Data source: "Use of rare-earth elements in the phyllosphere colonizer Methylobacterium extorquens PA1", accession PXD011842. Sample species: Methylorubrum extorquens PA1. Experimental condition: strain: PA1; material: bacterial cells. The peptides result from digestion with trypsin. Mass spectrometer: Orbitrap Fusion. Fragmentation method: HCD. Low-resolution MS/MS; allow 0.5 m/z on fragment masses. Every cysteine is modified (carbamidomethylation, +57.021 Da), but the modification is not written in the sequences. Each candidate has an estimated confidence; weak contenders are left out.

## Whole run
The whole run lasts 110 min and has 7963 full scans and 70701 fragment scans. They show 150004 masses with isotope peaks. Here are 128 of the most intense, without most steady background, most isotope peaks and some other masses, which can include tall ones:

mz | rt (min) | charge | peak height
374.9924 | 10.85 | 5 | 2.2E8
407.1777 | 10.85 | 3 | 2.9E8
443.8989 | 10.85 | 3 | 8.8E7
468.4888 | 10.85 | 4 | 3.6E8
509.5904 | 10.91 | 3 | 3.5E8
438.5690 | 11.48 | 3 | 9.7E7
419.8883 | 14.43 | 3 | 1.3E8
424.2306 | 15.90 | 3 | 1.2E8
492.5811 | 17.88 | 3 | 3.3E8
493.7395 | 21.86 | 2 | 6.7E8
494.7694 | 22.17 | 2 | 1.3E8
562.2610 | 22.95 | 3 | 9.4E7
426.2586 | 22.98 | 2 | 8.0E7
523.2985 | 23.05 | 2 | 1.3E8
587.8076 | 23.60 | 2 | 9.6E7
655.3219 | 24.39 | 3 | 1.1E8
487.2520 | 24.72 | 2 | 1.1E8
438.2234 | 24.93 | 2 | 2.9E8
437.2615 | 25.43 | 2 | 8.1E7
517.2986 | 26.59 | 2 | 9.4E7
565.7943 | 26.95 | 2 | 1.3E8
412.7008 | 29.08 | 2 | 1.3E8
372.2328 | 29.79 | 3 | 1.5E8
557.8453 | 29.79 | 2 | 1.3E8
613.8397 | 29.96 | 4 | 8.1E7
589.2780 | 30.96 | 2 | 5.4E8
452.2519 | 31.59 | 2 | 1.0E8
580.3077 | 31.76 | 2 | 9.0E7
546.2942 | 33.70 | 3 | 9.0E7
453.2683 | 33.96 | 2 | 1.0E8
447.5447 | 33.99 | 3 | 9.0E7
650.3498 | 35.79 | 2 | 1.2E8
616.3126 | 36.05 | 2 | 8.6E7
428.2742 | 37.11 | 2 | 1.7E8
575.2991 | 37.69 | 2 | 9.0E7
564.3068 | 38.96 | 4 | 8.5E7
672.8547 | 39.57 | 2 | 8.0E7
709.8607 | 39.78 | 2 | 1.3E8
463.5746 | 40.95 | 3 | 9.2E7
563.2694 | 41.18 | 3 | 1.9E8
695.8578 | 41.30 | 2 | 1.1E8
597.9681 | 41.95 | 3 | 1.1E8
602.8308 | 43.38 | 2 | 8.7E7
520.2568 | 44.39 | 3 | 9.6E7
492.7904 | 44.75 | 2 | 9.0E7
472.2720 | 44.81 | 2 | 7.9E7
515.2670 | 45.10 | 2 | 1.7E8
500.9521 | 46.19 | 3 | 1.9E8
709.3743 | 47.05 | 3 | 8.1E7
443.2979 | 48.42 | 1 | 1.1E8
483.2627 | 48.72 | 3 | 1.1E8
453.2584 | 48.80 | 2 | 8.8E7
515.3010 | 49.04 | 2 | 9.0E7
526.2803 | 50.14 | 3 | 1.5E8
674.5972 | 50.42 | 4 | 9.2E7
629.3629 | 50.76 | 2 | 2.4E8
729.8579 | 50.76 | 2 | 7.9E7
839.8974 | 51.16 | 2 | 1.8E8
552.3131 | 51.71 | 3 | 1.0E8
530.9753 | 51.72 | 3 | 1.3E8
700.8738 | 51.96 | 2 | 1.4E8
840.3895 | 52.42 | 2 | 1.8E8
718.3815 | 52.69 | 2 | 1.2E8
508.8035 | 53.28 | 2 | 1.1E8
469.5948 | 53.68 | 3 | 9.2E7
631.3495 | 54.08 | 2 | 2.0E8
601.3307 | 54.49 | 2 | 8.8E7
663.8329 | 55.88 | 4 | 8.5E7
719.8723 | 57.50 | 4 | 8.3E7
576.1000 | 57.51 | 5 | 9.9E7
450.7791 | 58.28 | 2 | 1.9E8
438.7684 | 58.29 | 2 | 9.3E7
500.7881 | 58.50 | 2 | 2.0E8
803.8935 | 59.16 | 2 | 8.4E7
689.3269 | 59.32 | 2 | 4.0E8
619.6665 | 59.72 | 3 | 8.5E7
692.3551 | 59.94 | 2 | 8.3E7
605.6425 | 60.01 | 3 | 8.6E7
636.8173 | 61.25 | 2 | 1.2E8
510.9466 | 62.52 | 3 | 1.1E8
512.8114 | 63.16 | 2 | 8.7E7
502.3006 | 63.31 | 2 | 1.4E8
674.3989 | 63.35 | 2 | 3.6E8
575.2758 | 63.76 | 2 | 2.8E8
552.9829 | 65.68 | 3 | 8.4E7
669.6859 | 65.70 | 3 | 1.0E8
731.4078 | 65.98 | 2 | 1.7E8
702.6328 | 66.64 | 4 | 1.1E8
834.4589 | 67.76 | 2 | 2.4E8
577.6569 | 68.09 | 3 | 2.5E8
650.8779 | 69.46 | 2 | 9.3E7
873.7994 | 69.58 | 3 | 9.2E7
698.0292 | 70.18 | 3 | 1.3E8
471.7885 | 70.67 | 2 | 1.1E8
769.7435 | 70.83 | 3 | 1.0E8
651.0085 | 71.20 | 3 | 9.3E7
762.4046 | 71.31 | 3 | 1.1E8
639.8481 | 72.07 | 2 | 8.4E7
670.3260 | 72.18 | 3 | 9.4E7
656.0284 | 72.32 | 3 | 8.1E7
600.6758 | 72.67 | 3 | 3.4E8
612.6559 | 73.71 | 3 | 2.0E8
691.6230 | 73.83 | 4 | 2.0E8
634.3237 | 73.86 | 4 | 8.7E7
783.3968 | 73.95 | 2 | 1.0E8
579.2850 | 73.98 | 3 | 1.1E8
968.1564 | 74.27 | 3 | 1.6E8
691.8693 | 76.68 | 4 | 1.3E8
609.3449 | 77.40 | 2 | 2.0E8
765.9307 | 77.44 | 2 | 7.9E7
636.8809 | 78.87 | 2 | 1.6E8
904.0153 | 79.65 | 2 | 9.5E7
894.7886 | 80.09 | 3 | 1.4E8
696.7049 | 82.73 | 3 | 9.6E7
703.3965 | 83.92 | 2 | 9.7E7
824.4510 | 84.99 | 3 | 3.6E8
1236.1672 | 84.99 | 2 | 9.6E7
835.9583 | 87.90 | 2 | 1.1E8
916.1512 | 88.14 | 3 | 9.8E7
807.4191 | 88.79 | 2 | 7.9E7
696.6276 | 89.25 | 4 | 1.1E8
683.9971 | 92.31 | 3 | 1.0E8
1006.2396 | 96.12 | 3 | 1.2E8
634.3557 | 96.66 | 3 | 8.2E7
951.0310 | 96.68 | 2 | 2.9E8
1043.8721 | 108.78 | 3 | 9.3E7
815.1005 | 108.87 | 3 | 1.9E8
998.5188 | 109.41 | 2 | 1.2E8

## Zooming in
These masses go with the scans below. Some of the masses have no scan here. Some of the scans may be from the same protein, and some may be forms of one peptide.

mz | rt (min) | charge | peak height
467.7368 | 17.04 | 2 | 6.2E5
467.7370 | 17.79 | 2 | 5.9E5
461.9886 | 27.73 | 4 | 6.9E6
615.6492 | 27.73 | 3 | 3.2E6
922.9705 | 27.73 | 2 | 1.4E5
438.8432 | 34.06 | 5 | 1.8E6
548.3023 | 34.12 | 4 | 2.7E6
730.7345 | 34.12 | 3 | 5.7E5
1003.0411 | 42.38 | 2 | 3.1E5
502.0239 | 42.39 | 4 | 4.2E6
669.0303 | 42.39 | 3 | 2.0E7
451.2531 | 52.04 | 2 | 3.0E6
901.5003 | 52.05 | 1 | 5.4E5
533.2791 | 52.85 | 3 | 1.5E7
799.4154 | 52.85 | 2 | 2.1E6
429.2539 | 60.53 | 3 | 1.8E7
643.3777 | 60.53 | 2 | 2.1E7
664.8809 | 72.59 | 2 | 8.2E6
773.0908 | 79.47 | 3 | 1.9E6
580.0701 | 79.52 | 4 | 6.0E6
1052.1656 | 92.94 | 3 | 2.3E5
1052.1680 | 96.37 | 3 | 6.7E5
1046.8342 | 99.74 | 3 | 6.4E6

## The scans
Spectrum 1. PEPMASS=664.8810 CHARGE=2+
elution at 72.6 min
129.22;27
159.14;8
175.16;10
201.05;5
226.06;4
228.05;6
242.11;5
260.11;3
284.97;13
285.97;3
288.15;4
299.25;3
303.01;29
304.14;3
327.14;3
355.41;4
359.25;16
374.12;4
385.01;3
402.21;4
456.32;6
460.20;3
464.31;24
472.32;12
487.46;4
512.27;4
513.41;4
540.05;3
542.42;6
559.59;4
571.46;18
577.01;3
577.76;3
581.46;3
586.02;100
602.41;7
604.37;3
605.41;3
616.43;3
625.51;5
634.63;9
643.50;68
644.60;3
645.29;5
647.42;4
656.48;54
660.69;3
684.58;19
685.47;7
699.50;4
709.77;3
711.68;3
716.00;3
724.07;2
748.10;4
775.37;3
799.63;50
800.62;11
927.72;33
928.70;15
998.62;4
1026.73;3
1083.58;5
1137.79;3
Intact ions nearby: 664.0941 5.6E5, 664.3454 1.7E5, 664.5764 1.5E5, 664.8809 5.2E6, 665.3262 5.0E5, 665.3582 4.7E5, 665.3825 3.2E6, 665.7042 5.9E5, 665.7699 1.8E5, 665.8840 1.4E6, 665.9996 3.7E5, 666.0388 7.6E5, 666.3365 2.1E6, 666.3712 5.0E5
Match: [Carbamyl]-DSGVKDIVIALR
ID confidence: 85%
Source protein: Ketol-acid reductoisomerase (NADP(+)) (ilvC, A9VZF3, Methylorubrum extorquens)
What each peak is:
* 586.02 = y11++
* 799.63 = y7
* 927.72 = y8
* 303.01 = b3
* 464.31 = y8++
* 684.58 = y6
* 571.46 = y5
* 359.25 = y3
* 928.70 = y8 13C
* 472.32 = y4
* 800.62 = y7 13C
* 175.16 = y1
* 159.14 = b1
* 685.47 = y6 13C
* 228.05 = b2-H2O
* 542.42 = y10++
* 645.29 = b6
* 374.12 = a4
* 288.15 = y2
* 512.27 = b5-H2O
* 402.21 = b4
* 1026.73 = y9

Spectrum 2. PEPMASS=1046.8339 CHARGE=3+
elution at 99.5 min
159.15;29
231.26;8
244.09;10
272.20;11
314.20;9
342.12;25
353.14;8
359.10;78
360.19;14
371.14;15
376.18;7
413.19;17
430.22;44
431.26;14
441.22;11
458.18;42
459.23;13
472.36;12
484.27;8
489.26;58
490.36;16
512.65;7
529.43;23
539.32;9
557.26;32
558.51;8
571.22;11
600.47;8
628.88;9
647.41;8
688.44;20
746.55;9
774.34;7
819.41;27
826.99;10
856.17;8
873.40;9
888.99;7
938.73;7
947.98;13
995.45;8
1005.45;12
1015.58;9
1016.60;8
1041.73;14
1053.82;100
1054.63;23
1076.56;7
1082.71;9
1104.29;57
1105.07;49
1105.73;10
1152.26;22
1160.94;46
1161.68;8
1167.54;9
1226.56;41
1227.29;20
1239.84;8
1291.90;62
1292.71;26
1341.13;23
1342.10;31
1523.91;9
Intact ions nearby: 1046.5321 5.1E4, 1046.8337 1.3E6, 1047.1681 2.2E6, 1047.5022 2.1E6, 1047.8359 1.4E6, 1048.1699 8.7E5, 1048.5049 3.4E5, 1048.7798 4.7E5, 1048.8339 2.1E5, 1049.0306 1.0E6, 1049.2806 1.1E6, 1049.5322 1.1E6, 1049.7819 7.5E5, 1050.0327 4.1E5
Match: WGDVVMMLTPDELQGDIYKESLEPNMK
ID confidence: 90%
Source protein: Ketol-acid reductoisomerase (NADP(+)) (ilvC, A9VZF3, Methylorubrum extorquens)
What each peak is:
* 1053.82 = y18++
* 359.10 = b3
* 1291.90 = y22++
* 489.26 = y4
* 1104.29 = y19++
* 1160.94 = b20++ or y20++
* 430.22 = a4
* 458.18 = b4
* 1226.56 = y21++
* 557.26 = b5
* 159.15 = W immonium
* 819.41 = b7
* 342.12 = b3-NH3
* 1341.13 = y23++
* 1152.26 = b20-H2O++ or y20-NH3++
* 688.44 = b6
* 490.36 = y4 13C
* 360.19 = b3 13C
* 459.23 = b4 13C
* 1005.45 = a9 or y17++
* 441.22 = b4-NH3
* 244.09 = b2
* 539.32 = b5-H2O
* 774.34 = y20+++

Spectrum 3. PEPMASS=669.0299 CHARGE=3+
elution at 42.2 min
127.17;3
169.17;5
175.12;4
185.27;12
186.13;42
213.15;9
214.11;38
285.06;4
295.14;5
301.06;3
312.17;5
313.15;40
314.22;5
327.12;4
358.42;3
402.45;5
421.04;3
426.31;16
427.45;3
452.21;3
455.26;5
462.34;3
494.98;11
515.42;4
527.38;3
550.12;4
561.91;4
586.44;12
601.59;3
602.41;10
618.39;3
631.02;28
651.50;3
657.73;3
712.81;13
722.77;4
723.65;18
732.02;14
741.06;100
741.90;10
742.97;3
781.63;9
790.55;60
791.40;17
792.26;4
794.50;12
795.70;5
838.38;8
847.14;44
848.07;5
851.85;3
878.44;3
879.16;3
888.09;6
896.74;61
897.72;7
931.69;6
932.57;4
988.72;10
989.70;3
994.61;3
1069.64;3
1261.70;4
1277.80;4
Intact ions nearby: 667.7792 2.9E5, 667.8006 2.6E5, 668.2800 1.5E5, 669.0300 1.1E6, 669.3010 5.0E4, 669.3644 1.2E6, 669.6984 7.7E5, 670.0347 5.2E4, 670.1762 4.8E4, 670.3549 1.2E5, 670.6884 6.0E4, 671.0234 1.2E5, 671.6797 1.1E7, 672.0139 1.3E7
Match: NVVIVGYGSQGHAHALNLR
ID confidence: 99%
Source protein: Ketol-acid reductoisomerase (NADP(+)) (ilvC, A9VZF3, Methylorubrum extorquens)
What each peak is:
* 741.06 = y14++
* 896.74 = y17++
* 790.55 = y15++
* 847.14 = y16++
* 186.13 = a2
* 313.15 = b3
* 214.11 = b2
* 631.02 = y12++
* 723.65 = y6
* 426.31 = b4
* 732.02 = y14-H2O++
* 712.81 = y13++
* 794.50 = y7
* 586.44 = y5
* 494.98 = y9++
* 602.41 = y11++
* 988.72 = y9
* 781.63 = y15-H2O++
* 838.38 = y16-H2O++ or y16-NH3++
* 931.69 = y8
* 795.70 = y7 13C
* 295.14 = b3-H2O
* 402.45 = y3
* 175.12 = y1
* 932.57 = y8 13C
* 515.42 = y4
* 989.70 = y9 13C
* 427.45 = b4 13C

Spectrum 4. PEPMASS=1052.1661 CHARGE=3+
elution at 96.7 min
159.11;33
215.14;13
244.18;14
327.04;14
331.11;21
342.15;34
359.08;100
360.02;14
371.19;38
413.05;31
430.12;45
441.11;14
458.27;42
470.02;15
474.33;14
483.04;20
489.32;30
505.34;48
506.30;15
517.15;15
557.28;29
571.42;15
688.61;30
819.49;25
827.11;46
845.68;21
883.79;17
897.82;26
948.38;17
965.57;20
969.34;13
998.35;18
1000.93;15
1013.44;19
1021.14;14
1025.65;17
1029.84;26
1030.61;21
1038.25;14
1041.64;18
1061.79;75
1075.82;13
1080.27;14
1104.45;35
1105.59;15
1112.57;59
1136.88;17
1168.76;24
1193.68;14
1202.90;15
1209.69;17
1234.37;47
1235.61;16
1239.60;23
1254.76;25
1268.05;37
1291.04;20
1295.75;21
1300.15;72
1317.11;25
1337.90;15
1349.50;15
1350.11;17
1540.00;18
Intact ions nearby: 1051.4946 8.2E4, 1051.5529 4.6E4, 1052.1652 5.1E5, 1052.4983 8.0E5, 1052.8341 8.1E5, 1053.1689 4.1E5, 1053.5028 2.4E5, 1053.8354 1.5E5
Against scan 2, this peptide measures about 16.00 Da heavier. The peaks in common include scan 2's b2, b3, b4, b5, b6 and b7. Shifted by that mass, divided by the ion's charge: scan 2's y4 to 505.34, y18++ to 1061.79, y21++ to 1234.37, y23++ to 1349.50.
Match: WGDVVMMLTPDELQGDIYKESLEPNM[Oxidation]K
ID confidence: 90%
Source protein: Ketol-acid reductoisomerase (NADP(+)) (ilvC, A9VZF3, Methylorubrum extorquens)
What each peak is:
* 359.08 = b3
* 1061.79 = y18++
* 505.34 = y4
* 1234.37 = y21++
* 458.27 = b4
* 159.11 = W immonium
* 688.61 = b6
* 557.28 = b5
* 819.49 = b7
* 1254.76 = y10
* 1168.76 = y20++
* 331.11 = a3
* 1013.44 = y17++
* 1540.00 = y13
* 506.30 = y4 13C
* 1349.50 = y23++
* 244.18 = b2
* 360.02 = b3 13C

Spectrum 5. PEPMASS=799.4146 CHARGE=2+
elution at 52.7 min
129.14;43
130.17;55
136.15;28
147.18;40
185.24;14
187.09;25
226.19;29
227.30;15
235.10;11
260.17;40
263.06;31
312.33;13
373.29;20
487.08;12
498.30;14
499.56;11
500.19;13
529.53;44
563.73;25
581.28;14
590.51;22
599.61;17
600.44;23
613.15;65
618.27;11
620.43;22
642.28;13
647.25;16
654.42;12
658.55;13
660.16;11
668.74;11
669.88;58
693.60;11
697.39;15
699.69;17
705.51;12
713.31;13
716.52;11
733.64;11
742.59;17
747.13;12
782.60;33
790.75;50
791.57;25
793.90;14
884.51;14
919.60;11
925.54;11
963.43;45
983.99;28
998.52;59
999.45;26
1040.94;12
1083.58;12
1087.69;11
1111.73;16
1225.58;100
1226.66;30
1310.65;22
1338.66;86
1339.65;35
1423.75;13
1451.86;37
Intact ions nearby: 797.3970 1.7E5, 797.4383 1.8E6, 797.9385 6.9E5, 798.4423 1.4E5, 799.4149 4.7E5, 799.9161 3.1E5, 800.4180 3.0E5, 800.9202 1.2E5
Match: VYYDRDADLNLIK
ID confidence: 99%
Source protein: Ketol-acid reductoisomerase (NADP(+)) (ilvC, A9VZF3, Methylorubrum extorquens)
What each peak is:
* 1225.58 = b10
* 1338.66 = b11
* 998.52 = b8
* 669.88 = b11++
* 790.75 = precursor-H2O++
* 529.53 = y9++
* 129.14 = y1-H2O
* 147.18 = y1
* 260.17 = y2
* 1451.86 = b12
* 1339.65 = b11 13C
* 263.06 = b2
* 1226.66 = b10 13C
* 136.15 = Y immonium
* 999.45 = b8 13C
* 600.44 = y5
* 1310.65 = a11
* 373.29 = y3
* 697.39 = b5
* 884.51 = y8-NH3
* 1423.75 = a12
* 1083.58 = a9
* 235.10 = a2

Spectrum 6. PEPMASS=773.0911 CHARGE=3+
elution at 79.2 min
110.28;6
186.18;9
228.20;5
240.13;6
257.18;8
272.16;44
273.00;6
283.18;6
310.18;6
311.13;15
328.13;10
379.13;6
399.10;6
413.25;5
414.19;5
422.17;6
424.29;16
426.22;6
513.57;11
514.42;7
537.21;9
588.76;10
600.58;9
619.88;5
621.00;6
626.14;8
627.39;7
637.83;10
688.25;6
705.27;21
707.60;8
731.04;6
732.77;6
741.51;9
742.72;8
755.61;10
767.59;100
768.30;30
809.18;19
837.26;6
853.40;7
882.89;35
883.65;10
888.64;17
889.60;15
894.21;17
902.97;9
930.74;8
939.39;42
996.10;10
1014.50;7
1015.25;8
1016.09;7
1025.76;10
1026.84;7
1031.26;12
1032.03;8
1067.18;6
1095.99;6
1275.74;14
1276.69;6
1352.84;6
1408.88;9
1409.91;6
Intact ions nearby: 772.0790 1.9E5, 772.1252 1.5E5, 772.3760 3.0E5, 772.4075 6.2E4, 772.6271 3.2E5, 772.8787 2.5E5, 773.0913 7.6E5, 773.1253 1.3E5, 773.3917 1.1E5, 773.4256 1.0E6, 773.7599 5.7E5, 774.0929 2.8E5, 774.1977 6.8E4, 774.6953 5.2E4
Match: QGAALLFAHGLNVHFNLIEPR
ID confidence: 99%
Source protein: Ketol-acid reductoisomerase (NADP(+)) (ilvC, A9VZF3, Methylorubrum extorquens)
What each peak is:
* 767.59 = precursor-H2O+++
* 272.16 = y2
* 939.39 = y16++
* 882.89 = y15++
* 705.27 = y12++
* 809.18 = y14++
* 888.64 = y7
* 424.29 = b5-NH3
* 311.13 = b4-NH3
* 1275.74 = b13-NH3
* 1031.26 = y18++
* 513.57 = y8++
* 1025.76 = y8
* 637.83 = b13-H2O++
* 755.61 = b8-NH3
* 328.13 = b4
* 902.97 = b17++
* 537.21 = b6-NH3
* 741.51 = y6
* 186.18 = b2
* 1408.88 = y12
* 257.18 = b3
* 1026.84 = y8 13C
* 627.39 = y5
* 1409.91 = y12 13C
* 310.18 = b4-H2O
* 240.13 = b3-NH3
* 110.28 = H immonium
* 1276.69 = b13-NH3 13C
* 619.88 = y10++

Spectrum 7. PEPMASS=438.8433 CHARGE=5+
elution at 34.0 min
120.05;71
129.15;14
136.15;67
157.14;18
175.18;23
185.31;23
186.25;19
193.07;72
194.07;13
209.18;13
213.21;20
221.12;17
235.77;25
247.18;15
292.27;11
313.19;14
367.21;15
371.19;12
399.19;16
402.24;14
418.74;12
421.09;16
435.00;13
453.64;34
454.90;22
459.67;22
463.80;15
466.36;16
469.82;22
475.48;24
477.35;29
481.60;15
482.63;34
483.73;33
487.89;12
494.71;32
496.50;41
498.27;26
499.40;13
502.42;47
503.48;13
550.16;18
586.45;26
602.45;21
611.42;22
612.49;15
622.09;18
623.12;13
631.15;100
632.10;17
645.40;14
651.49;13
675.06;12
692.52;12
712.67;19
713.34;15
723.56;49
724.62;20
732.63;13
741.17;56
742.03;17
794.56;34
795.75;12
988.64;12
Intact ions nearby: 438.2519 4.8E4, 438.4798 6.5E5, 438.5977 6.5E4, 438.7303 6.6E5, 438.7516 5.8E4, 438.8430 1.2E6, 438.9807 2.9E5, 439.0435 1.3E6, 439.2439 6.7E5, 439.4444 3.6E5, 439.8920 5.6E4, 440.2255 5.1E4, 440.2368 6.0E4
Compared with scan 3, the neutral mass is about 185.11 Da heavier. The peaks in common include scan 3's y1, y3, y5, y6, y7, y9, y13++ and y14++. Moved by the same mass: that scan's b4 to 611.42 (b6 here).
Match: GKNVVIVGYGSQGHAHALNLR
ID confidence: 99%
Source protein: Ketol-acid reductoisomerase (NADP(+)) (ilvC, A9VZF3, Methylorubrum extorquens)
What each peak is:
* 631.15 = y12++ or y18+++
* 136.15 = Y immonium
* 741.17 = y14++
* 723.56 = y6
* 794.56 = y7
* 586.45 = y5
* 175.18 = y1
* 611.42 = b6
* 724.62 = y6 13C
* 712.67 = y13++
* 157.14 = y1-H2O
* 402.24 = y3
* 988.64 = y9
* 795.75 = y7 13C
* 692.52 = b7-H2O

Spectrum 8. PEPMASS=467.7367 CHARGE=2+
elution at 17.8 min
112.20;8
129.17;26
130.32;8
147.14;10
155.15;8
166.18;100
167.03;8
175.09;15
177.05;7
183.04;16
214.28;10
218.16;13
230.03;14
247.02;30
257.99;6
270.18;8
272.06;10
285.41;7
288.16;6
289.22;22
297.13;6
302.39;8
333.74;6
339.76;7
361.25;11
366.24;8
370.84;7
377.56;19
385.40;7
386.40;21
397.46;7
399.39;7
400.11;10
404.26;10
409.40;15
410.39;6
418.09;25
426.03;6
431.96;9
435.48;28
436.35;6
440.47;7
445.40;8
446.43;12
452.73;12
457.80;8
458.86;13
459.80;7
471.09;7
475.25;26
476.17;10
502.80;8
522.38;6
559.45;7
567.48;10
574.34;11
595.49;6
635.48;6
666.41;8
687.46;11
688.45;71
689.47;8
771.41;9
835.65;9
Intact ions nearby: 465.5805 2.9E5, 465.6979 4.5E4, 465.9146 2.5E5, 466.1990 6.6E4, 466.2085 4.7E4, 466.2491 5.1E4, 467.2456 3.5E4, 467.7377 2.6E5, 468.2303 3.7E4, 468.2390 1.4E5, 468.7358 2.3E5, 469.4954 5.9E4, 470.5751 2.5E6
Match: VM[Oxidation]NVADAAK
ID confidence: 99%
Source protein: Ketol-acid reductoisomerase (NADP(+)) (ilvC, A9VZF3, Methylorubrum extorquens)
What each peak is:
* 688.45 = y7
* 247.02 = b2
* 475.25 = y5
* 129.17 = y1-H2O
* 289.22 = y3
* 218.16 = y2
* 458.86 = precursor-H2O++
* 574.34 = y6
* 361.25 = b3
* 476.17 = y5 13C
* 147.14 = y1
* 404.26 = y4
* 771.41 = b8-NH3
* 689.47 = y7 13C

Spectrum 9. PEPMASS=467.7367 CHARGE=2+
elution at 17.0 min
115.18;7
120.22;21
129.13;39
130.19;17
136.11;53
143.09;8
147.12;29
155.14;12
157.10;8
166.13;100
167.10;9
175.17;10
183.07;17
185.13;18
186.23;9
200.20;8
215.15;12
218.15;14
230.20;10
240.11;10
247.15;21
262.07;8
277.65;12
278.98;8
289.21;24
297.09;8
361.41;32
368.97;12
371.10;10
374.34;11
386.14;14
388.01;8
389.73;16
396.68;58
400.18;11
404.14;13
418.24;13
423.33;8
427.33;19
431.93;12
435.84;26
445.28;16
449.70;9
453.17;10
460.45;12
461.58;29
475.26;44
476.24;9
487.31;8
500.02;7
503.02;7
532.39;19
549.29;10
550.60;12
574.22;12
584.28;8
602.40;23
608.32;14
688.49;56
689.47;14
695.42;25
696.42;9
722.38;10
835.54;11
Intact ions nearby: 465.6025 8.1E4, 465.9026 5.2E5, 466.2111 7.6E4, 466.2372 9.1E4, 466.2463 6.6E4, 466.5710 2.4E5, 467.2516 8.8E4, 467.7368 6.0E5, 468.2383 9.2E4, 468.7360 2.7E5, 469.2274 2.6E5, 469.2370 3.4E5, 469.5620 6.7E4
The same precursor as scan 8. The peaks in common include scan 8's b2, y1, y2, y3, y4, y5, y6 and y7.
Match: VM[Oxidation]NVADAAK
ID confidence: 99%
Source protein: Ketol-acid reductoisomerase (NADP(+)) (ilvC, A9VZF3, Methylorubrum extorquens)
What each peak is:
* 688.49 = y7
* 475.26 = y5
* 129.13 = y1-H2O
* 147.12 = y1
* 289.21 = y3
* 247.15 = b2
* 218.15 = y2
* 689.47 = y7 13C
* 404.14 = y4
* 418.24 = y8++
* 574.22 = y6
* 835.54 = y8
* 476.24 = y5 13C
* 200.20 = y2-H2O

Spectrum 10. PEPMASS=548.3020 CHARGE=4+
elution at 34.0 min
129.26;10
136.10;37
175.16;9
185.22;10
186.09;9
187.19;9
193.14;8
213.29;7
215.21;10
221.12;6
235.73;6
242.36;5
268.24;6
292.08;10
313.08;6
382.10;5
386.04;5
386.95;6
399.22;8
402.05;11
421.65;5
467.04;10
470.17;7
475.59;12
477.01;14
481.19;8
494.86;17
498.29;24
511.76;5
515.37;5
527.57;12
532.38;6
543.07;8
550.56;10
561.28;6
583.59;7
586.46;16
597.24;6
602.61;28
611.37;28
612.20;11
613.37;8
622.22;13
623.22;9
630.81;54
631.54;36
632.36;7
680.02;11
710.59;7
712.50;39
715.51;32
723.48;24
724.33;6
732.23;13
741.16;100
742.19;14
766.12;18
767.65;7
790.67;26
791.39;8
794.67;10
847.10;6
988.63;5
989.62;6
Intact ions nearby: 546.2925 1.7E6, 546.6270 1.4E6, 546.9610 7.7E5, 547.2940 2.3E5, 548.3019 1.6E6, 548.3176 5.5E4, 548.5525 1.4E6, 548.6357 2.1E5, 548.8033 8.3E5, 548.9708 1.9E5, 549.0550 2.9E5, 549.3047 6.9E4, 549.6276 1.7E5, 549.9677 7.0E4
The same neutral mass as scan 7, at another charge and at about the same time. Recurring here: scan 7's b6, y1, y5, y6, y9, y13++ and y14++.
Match: GKNVVIVGYGSQGHAHALNLR
ID confidence: 99%
Source protein: Ketol-acid reductoisomerase (NADP(+)) (ilvC, A9VZF3, Methylorubrum extorquens)
What each peak is:
* 741.16 = y14++
* 630.81 = y12++ or b13++
* 712.50 = y13++
* 136.10 = Y immonium
* 611.37 = b6
* 602.61 = y11++
* 790.67 = y15++
* 498.29 = b5
* 723.48 = y6
* 586.46 = y5
* 475.59 = y13+++
* 527.57 = y15+++
* 402.05 = y11+++ or y3
* 612.20 = b6 13C
* 794.67 = y7 or b16-NH3++
* 175.16 = y1
* 399.22 = b4
* 710.59 = b7
* 767.65 = b8
* 847.10 = y16++
* 724.33 = y6 13C
* 988.63 = y9
* 515.37 = y4

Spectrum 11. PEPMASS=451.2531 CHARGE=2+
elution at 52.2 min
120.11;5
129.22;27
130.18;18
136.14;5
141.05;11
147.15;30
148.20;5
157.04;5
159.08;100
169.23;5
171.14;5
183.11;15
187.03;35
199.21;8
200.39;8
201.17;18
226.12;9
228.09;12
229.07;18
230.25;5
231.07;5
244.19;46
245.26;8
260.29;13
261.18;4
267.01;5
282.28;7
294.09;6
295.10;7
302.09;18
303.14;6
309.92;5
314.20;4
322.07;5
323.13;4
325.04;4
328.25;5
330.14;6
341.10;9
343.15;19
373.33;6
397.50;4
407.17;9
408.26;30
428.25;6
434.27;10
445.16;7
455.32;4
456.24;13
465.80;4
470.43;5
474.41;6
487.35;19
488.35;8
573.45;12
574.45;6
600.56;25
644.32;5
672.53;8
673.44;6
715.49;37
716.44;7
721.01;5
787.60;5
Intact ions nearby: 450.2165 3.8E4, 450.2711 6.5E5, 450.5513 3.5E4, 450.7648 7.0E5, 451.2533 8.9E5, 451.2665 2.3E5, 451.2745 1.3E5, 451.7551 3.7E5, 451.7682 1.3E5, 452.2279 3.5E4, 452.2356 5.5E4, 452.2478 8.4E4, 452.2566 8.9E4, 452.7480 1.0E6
Compared with scan 5, the neutral mass is about 696.32 Da lighter. Shared peaks include scan 5's y1, y2, y3 and y5. Moved by the same mass: scan 5's b8 to 302.09 (b3 here).
Match: DADLNLIK
ID confidence: 95%
Source protein: Ketol-acid reductoisomerase (NADP(+)) (ilvC, A9VZF3, Methylorubrum extorquens)
What each peak is:
* 159.08 = a2
* 244.19 = y4++
* 715.49 = y6
* 187.03 = b2
* 147.15 = y1
* 129.22 = y1-H2O
* 600.56 = y5
* 487.35 = y4
* 302.09 = b3
* 260.29 = y2
* 488.35 = y4 13C
* 716.44 = y6 13C
* 373.33 = y3
* 169.23 = b2-H2O

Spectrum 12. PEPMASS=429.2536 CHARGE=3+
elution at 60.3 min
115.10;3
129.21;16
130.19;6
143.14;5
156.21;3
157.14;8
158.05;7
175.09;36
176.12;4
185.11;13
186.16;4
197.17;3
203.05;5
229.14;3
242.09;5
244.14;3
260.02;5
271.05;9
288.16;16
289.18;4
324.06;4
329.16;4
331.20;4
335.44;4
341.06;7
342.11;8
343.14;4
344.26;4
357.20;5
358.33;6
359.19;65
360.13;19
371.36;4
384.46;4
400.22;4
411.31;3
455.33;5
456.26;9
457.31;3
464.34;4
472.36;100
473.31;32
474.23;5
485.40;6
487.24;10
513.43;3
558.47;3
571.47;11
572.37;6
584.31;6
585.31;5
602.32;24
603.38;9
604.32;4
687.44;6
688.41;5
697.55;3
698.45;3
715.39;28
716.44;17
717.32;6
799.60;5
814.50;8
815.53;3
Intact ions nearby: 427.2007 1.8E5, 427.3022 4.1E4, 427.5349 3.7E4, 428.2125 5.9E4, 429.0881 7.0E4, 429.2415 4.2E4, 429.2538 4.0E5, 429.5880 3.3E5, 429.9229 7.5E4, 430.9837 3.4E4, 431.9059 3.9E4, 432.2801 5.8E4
Compared with scan 1, this peptide measures about 43.01 Da lighter. The peaks in common include that scan's y2, y4, y5 and y7. Shifted by that mass: that scan's b3 to 260.02, b6 to 602.32.
Match: DSGVKDIVIALR
ID confidence: 99%
Source protein: Ketol-acid reductoisomerase (NADP(+)) (ilvC, A9VZF3, Methylorubrum extorquens)
What each peak is:
* 472.36 = y4
* 359.19 = b4 or y3
* 175.09 = y1 or a2
* 473.31 = y4 13C
* 715.39 = b7
* 602.32 = b6
* 288.16 = y2
* 185.11 = b2-H2O
* 571.47 = y5
* 487.24 = b5
* 603.38 = b6 13C
* 157.14 = y1-H2O
* 814.50 = b8
* 584.31 = b6-H2O
* 358.33 = b7++
* 799.60 = y7
* 260.02 = b3
* 203.05 = b2
* 242.09 = b3-H2O
* 815.53 = b8 13C

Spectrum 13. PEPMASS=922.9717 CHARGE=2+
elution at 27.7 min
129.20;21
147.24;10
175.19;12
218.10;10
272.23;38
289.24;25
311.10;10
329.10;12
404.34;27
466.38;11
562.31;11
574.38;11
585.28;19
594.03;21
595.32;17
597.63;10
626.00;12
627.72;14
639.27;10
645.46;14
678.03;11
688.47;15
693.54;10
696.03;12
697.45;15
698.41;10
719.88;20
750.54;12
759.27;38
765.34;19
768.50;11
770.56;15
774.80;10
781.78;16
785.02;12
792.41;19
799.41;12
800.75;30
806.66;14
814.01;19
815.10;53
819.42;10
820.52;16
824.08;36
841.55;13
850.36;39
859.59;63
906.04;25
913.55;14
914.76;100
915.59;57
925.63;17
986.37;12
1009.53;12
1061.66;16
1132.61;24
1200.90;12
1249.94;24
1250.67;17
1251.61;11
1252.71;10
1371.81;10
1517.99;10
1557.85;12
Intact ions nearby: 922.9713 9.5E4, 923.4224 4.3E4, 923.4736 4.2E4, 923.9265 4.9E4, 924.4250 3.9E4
Compared with scan 8, this peptide measures about 910.47 Da heavier. Shared peaks include scan 8's y1, y2, y3, y4, y6 and y7.
Match: KAEHEGFKVMNVADAAK
ID confidence: 99%
Source protein: Ketol-acid reductoisomerase (NADP(+)) (ilvC, A9VZF3, Methylorubrum extorquens)
What each peak is:
* 850.36 = b16++ or y16-H2O++
* 272.23 = y3-NH3
* 759.27 = y14++
* 404.34 = y4
* 289.24 = y3
* 129.20 = y1-H2O
* 1250.67 = y12
* 595.32 = b5
* 688.47 = y7
* 626.00 = y12++
* 799.41 = b7
* 329.10 = b3
* 1009.53 = b9-NH3
* 466.38 = b4
* 574.38 = y6
* 1251.61 = y12 13C
* 147.24 = y1
* 311.10 = b3-H2O
* 819.42 = y8
* 597.63 = y11++
* 218.10 = y2

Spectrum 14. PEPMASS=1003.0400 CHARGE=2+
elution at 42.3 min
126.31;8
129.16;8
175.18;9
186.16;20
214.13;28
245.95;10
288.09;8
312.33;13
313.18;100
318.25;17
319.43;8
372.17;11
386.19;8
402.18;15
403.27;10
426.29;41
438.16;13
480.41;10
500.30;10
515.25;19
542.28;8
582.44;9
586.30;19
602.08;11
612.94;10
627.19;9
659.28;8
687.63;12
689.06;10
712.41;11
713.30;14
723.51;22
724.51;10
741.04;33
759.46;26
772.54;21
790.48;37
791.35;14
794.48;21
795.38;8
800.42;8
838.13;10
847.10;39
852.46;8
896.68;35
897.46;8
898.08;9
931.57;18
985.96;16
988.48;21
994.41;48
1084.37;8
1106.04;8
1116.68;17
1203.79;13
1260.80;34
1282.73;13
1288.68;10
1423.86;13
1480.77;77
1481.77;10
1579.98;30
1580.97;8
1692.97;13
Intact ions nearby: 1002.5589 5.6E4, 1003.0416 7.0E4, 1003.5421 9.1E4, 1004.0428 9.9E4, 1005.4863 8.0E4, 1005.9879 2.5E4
Same neutral mass as scan 3, at another charge and at about the same time. The peaks in common include that scan's y7, y8, y9, y13++, y14++, y15++, y16++ and y17++.
Match: NVVIVGYGSQGHAHALNLR
ID confidence: 99%
Source protein: Ketol-acid reductoisomerase (NADP(+)) (ilvC, A9VZF3, Methylorubrum extorquens)
What each peak is:
* 313.18 = b3
* 1480.77 = y14
* 994.41 = precursor-H2O++
* 426.29 = b4
* 847.10 = y16++
* 790.48 = y15++
* 896.68 = y17++
* 1260.80 = y12
* 741.04 = y14++
* 1579.98 = y15
* 214.13 = b2
* 723.51 = y6
* 794.48 = y7
* 988.48 = y9
* 186.16 = a2
* 515.25 = y4
* 586.30 = y5
* 931.57 = y8
* 1116.68 = y10
* 402.18 = y3
* 1282.73 = b13
* 1423.86 = y13
* 1692.97 = y16
* 1203.79 = y11
* 712.41 = y13++
* 724.51 = y6 13C
* 838.13 = y16-H2O++
* 1481.77 = y14 13C
* 175.18 = y1
* 582.44 = b6
* 1580.97 = y15 13C
* 795.38 = y7 13C
* 288.09 = y2

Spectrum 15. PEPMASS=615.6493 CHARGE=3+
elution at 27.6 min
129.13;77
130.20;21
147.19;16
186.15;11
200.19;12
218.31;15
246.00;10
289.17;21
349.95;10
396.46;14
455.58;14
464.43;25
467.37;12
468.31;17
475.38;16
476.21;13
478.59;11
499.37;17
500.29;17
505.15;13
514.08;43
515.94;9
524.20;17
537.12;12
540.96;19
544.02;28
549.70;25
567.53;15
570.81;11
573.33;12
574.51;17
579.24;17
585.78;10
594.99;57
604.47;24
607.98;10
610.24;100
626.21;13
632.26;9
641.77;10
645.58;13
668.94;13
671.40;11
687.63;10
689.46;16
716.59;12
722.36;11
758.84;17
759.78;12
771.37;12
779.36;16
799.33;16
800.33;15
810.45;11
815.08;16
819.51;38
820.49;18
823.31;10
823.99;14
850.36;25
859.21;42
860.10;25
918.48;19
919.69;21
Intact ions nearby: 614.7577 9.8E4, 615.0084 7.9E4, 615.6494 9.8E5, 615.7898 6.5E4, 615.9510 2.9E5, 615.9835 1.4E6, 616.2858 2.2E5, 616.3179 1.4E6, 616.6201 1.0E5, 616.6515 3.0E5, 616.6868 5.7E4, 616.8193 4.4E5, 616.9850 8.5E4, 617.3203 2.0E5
Same neutral mass as scan 13, in a different charge state and at about the same time. Recurring here: that scan's b5, b7, y1, y2, y3, y6, y8 and y14++.
Match: KAEHEGFKVMNVADAAK
ID confidence: 99%
Source protein: Ketol-acid reductoisomerase (NADP(+)) (ilvC, A9VZF3, Methylorubrum extorquens)
What each peak is:
* 129.13 = y1-H2O
* 594.99 = b5
* 514.08 = b9++
* 859.21 = y16++
* 819.51 = y8
* 464.43 = b8++
* 289.17 = y3
* 918.48 = y9
* 820.49 = y8 13C
* 758.84 = y14++
* 574.51 = y6
* 579.24 = b10++
* 147.19 = y1
* 475.38 = y5
* 799.33 = b7
* 218.31 = y2
* 200.19 = b2
* 823.31 = y15++

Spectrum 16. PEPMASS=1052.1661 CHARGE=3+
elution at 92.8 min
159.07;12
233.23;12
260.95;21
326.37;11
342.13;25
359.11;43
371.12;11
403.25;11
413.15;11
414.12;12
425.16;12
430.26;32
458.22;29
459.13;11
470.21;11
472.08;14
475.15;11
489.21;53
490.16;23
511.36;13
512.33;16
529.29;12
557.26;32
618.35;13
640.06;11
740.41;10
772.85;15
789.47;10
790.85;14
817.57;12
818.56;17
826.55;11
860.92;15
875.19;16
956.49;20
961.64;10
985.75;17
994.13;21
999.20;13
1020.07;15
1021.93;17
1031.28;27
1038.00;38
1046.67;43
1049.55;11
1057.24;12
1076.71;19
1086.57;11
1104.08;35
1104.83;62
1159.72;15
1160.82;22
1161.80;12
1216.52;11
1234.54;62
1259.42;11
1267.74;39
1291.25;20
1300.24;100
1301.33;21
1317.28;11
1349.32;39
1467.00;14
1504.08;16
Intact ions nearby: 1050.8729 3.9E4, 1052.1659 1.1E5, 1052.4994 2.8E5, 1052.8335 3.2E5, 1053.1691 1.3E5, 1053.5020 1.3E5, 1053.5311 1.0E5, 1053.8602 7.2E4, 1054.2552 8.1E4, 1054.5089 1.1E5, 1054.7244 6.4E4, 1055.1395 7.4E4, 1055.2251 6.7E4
Same precursor as scan 4, but 4 min earlier. A modification may sit on another residue here, which would move the fragments between the two sites. Shared peaks include scan 4's b3, b4, b5, y21++ and y23++.
Match: WGDVVMM[Oxidation]LTPDELQGDIYKESLEPNMK
ID confidence: 65%
Other candidates: WGDVVM[Oxidation]MLTPDELQGDIYKESLEPNMK [30%]
The fragments leave the site open.
Source protein: Ketol-acid reductoisomerase (NADP(+)) (ilvC, A9VZF3, Methylorubrum extorquens)
What each peak is, assuming the first:
* 1104.83 = b19++
* 1234.54 = y21++
* 489.21 = y4
* 359.11 = b3
* 1349.32 = y23++
* 1104.08 = y19++
* 557.26 = b5
* 458.22 = b4
* 490.16 = y4 13C
* 1160.82 = y20++
* 818.56 = y7
* 618.35 = y5
* 159.07 = W immonium
* 459.13 = b4 13C
* 1049.55 = b9
* 826.55 = y14++

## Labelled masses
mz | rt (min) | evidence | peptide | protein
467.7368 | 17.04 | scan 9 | VM[Oxidation]NVADAAK | ilvC
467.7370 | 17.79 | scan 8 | VM[Oxidation]NVADAAK | ilvC
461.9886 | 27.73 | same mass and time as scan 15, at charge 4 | KAEHEGFKVMNVADAAK | ilvC
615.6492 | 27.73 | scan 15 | KAEHEGFKVMNVADAAK | ilvC
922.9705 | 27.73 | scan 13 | KAEHEGFKVMNVADAAK | ilvC
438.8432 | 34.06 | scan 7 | GKNVVIVGYGSQGHAHALNLR | ilvC
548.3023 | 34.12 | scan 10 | GKNVVIVGYGSQGHAHALNLR | ilvC
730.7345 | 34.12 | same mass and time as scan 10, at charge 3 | GKNVVIVGYGSQGHAHALNLR | ilvC
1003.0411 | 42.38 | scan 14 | NVVIVGYGSQGHAHALNLR | ilvC
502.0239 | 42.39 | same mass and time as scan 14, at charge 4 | NVVIVGYGSQGHAHALNLR | ilvC
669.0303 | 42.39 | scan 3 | NVVIVGYGSQGHAHALNLR | ilvC
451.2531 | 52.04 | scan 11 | DADLNLIK | ilvC
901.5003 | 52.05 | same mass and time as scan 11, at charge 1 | DADLNLIK | ilvC
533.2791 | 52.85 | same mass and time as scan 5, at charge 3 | VYYDRDADLNLIK | ilvC
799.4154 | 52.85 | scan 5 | VYYDRDADLNLIK | ilvC
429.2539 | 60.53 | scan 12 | DSGVKDIVIALR | ilvC
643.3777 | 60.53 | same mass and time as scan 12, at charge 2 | DSGVKDIVIALR | ilvC
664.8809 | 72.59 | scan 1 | [Carbamyl]-DSGVKDIVIALR | ilvC
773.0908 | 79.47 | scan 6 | QGAALLFAHGLNVHFNLIEPR | ilvC
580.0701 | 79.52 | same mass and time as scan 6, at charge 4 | QGAALLFAHGLNVHFNLIEPR | ilvC
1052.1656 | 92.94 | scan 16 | WGDVVMM[Oxidation]LTPDELQGDIYKESLEPNMK (site uncertain) | ilvC
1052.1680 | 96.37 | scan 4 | WGDVVMMLTPDELQGDIYKESLEPNM[Oxidation]K | ilvC
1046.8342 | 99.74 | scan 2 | WGDVVMMLTPDELQGDIYKESLEPNMK | ilvC

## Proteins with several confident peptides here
- Scans 1, 2, 3, 4, 5, 6, 7, 8, 9, 10, 11, 12, 13, 14, 15 and 16: 9 peptides of Ketol-acid reductoisomerase (NADP(+)) (ilvC, A9VZF3, Methylorubrum extorquens). These scans cover residues 3-48 and 56-120 of its 339 residues.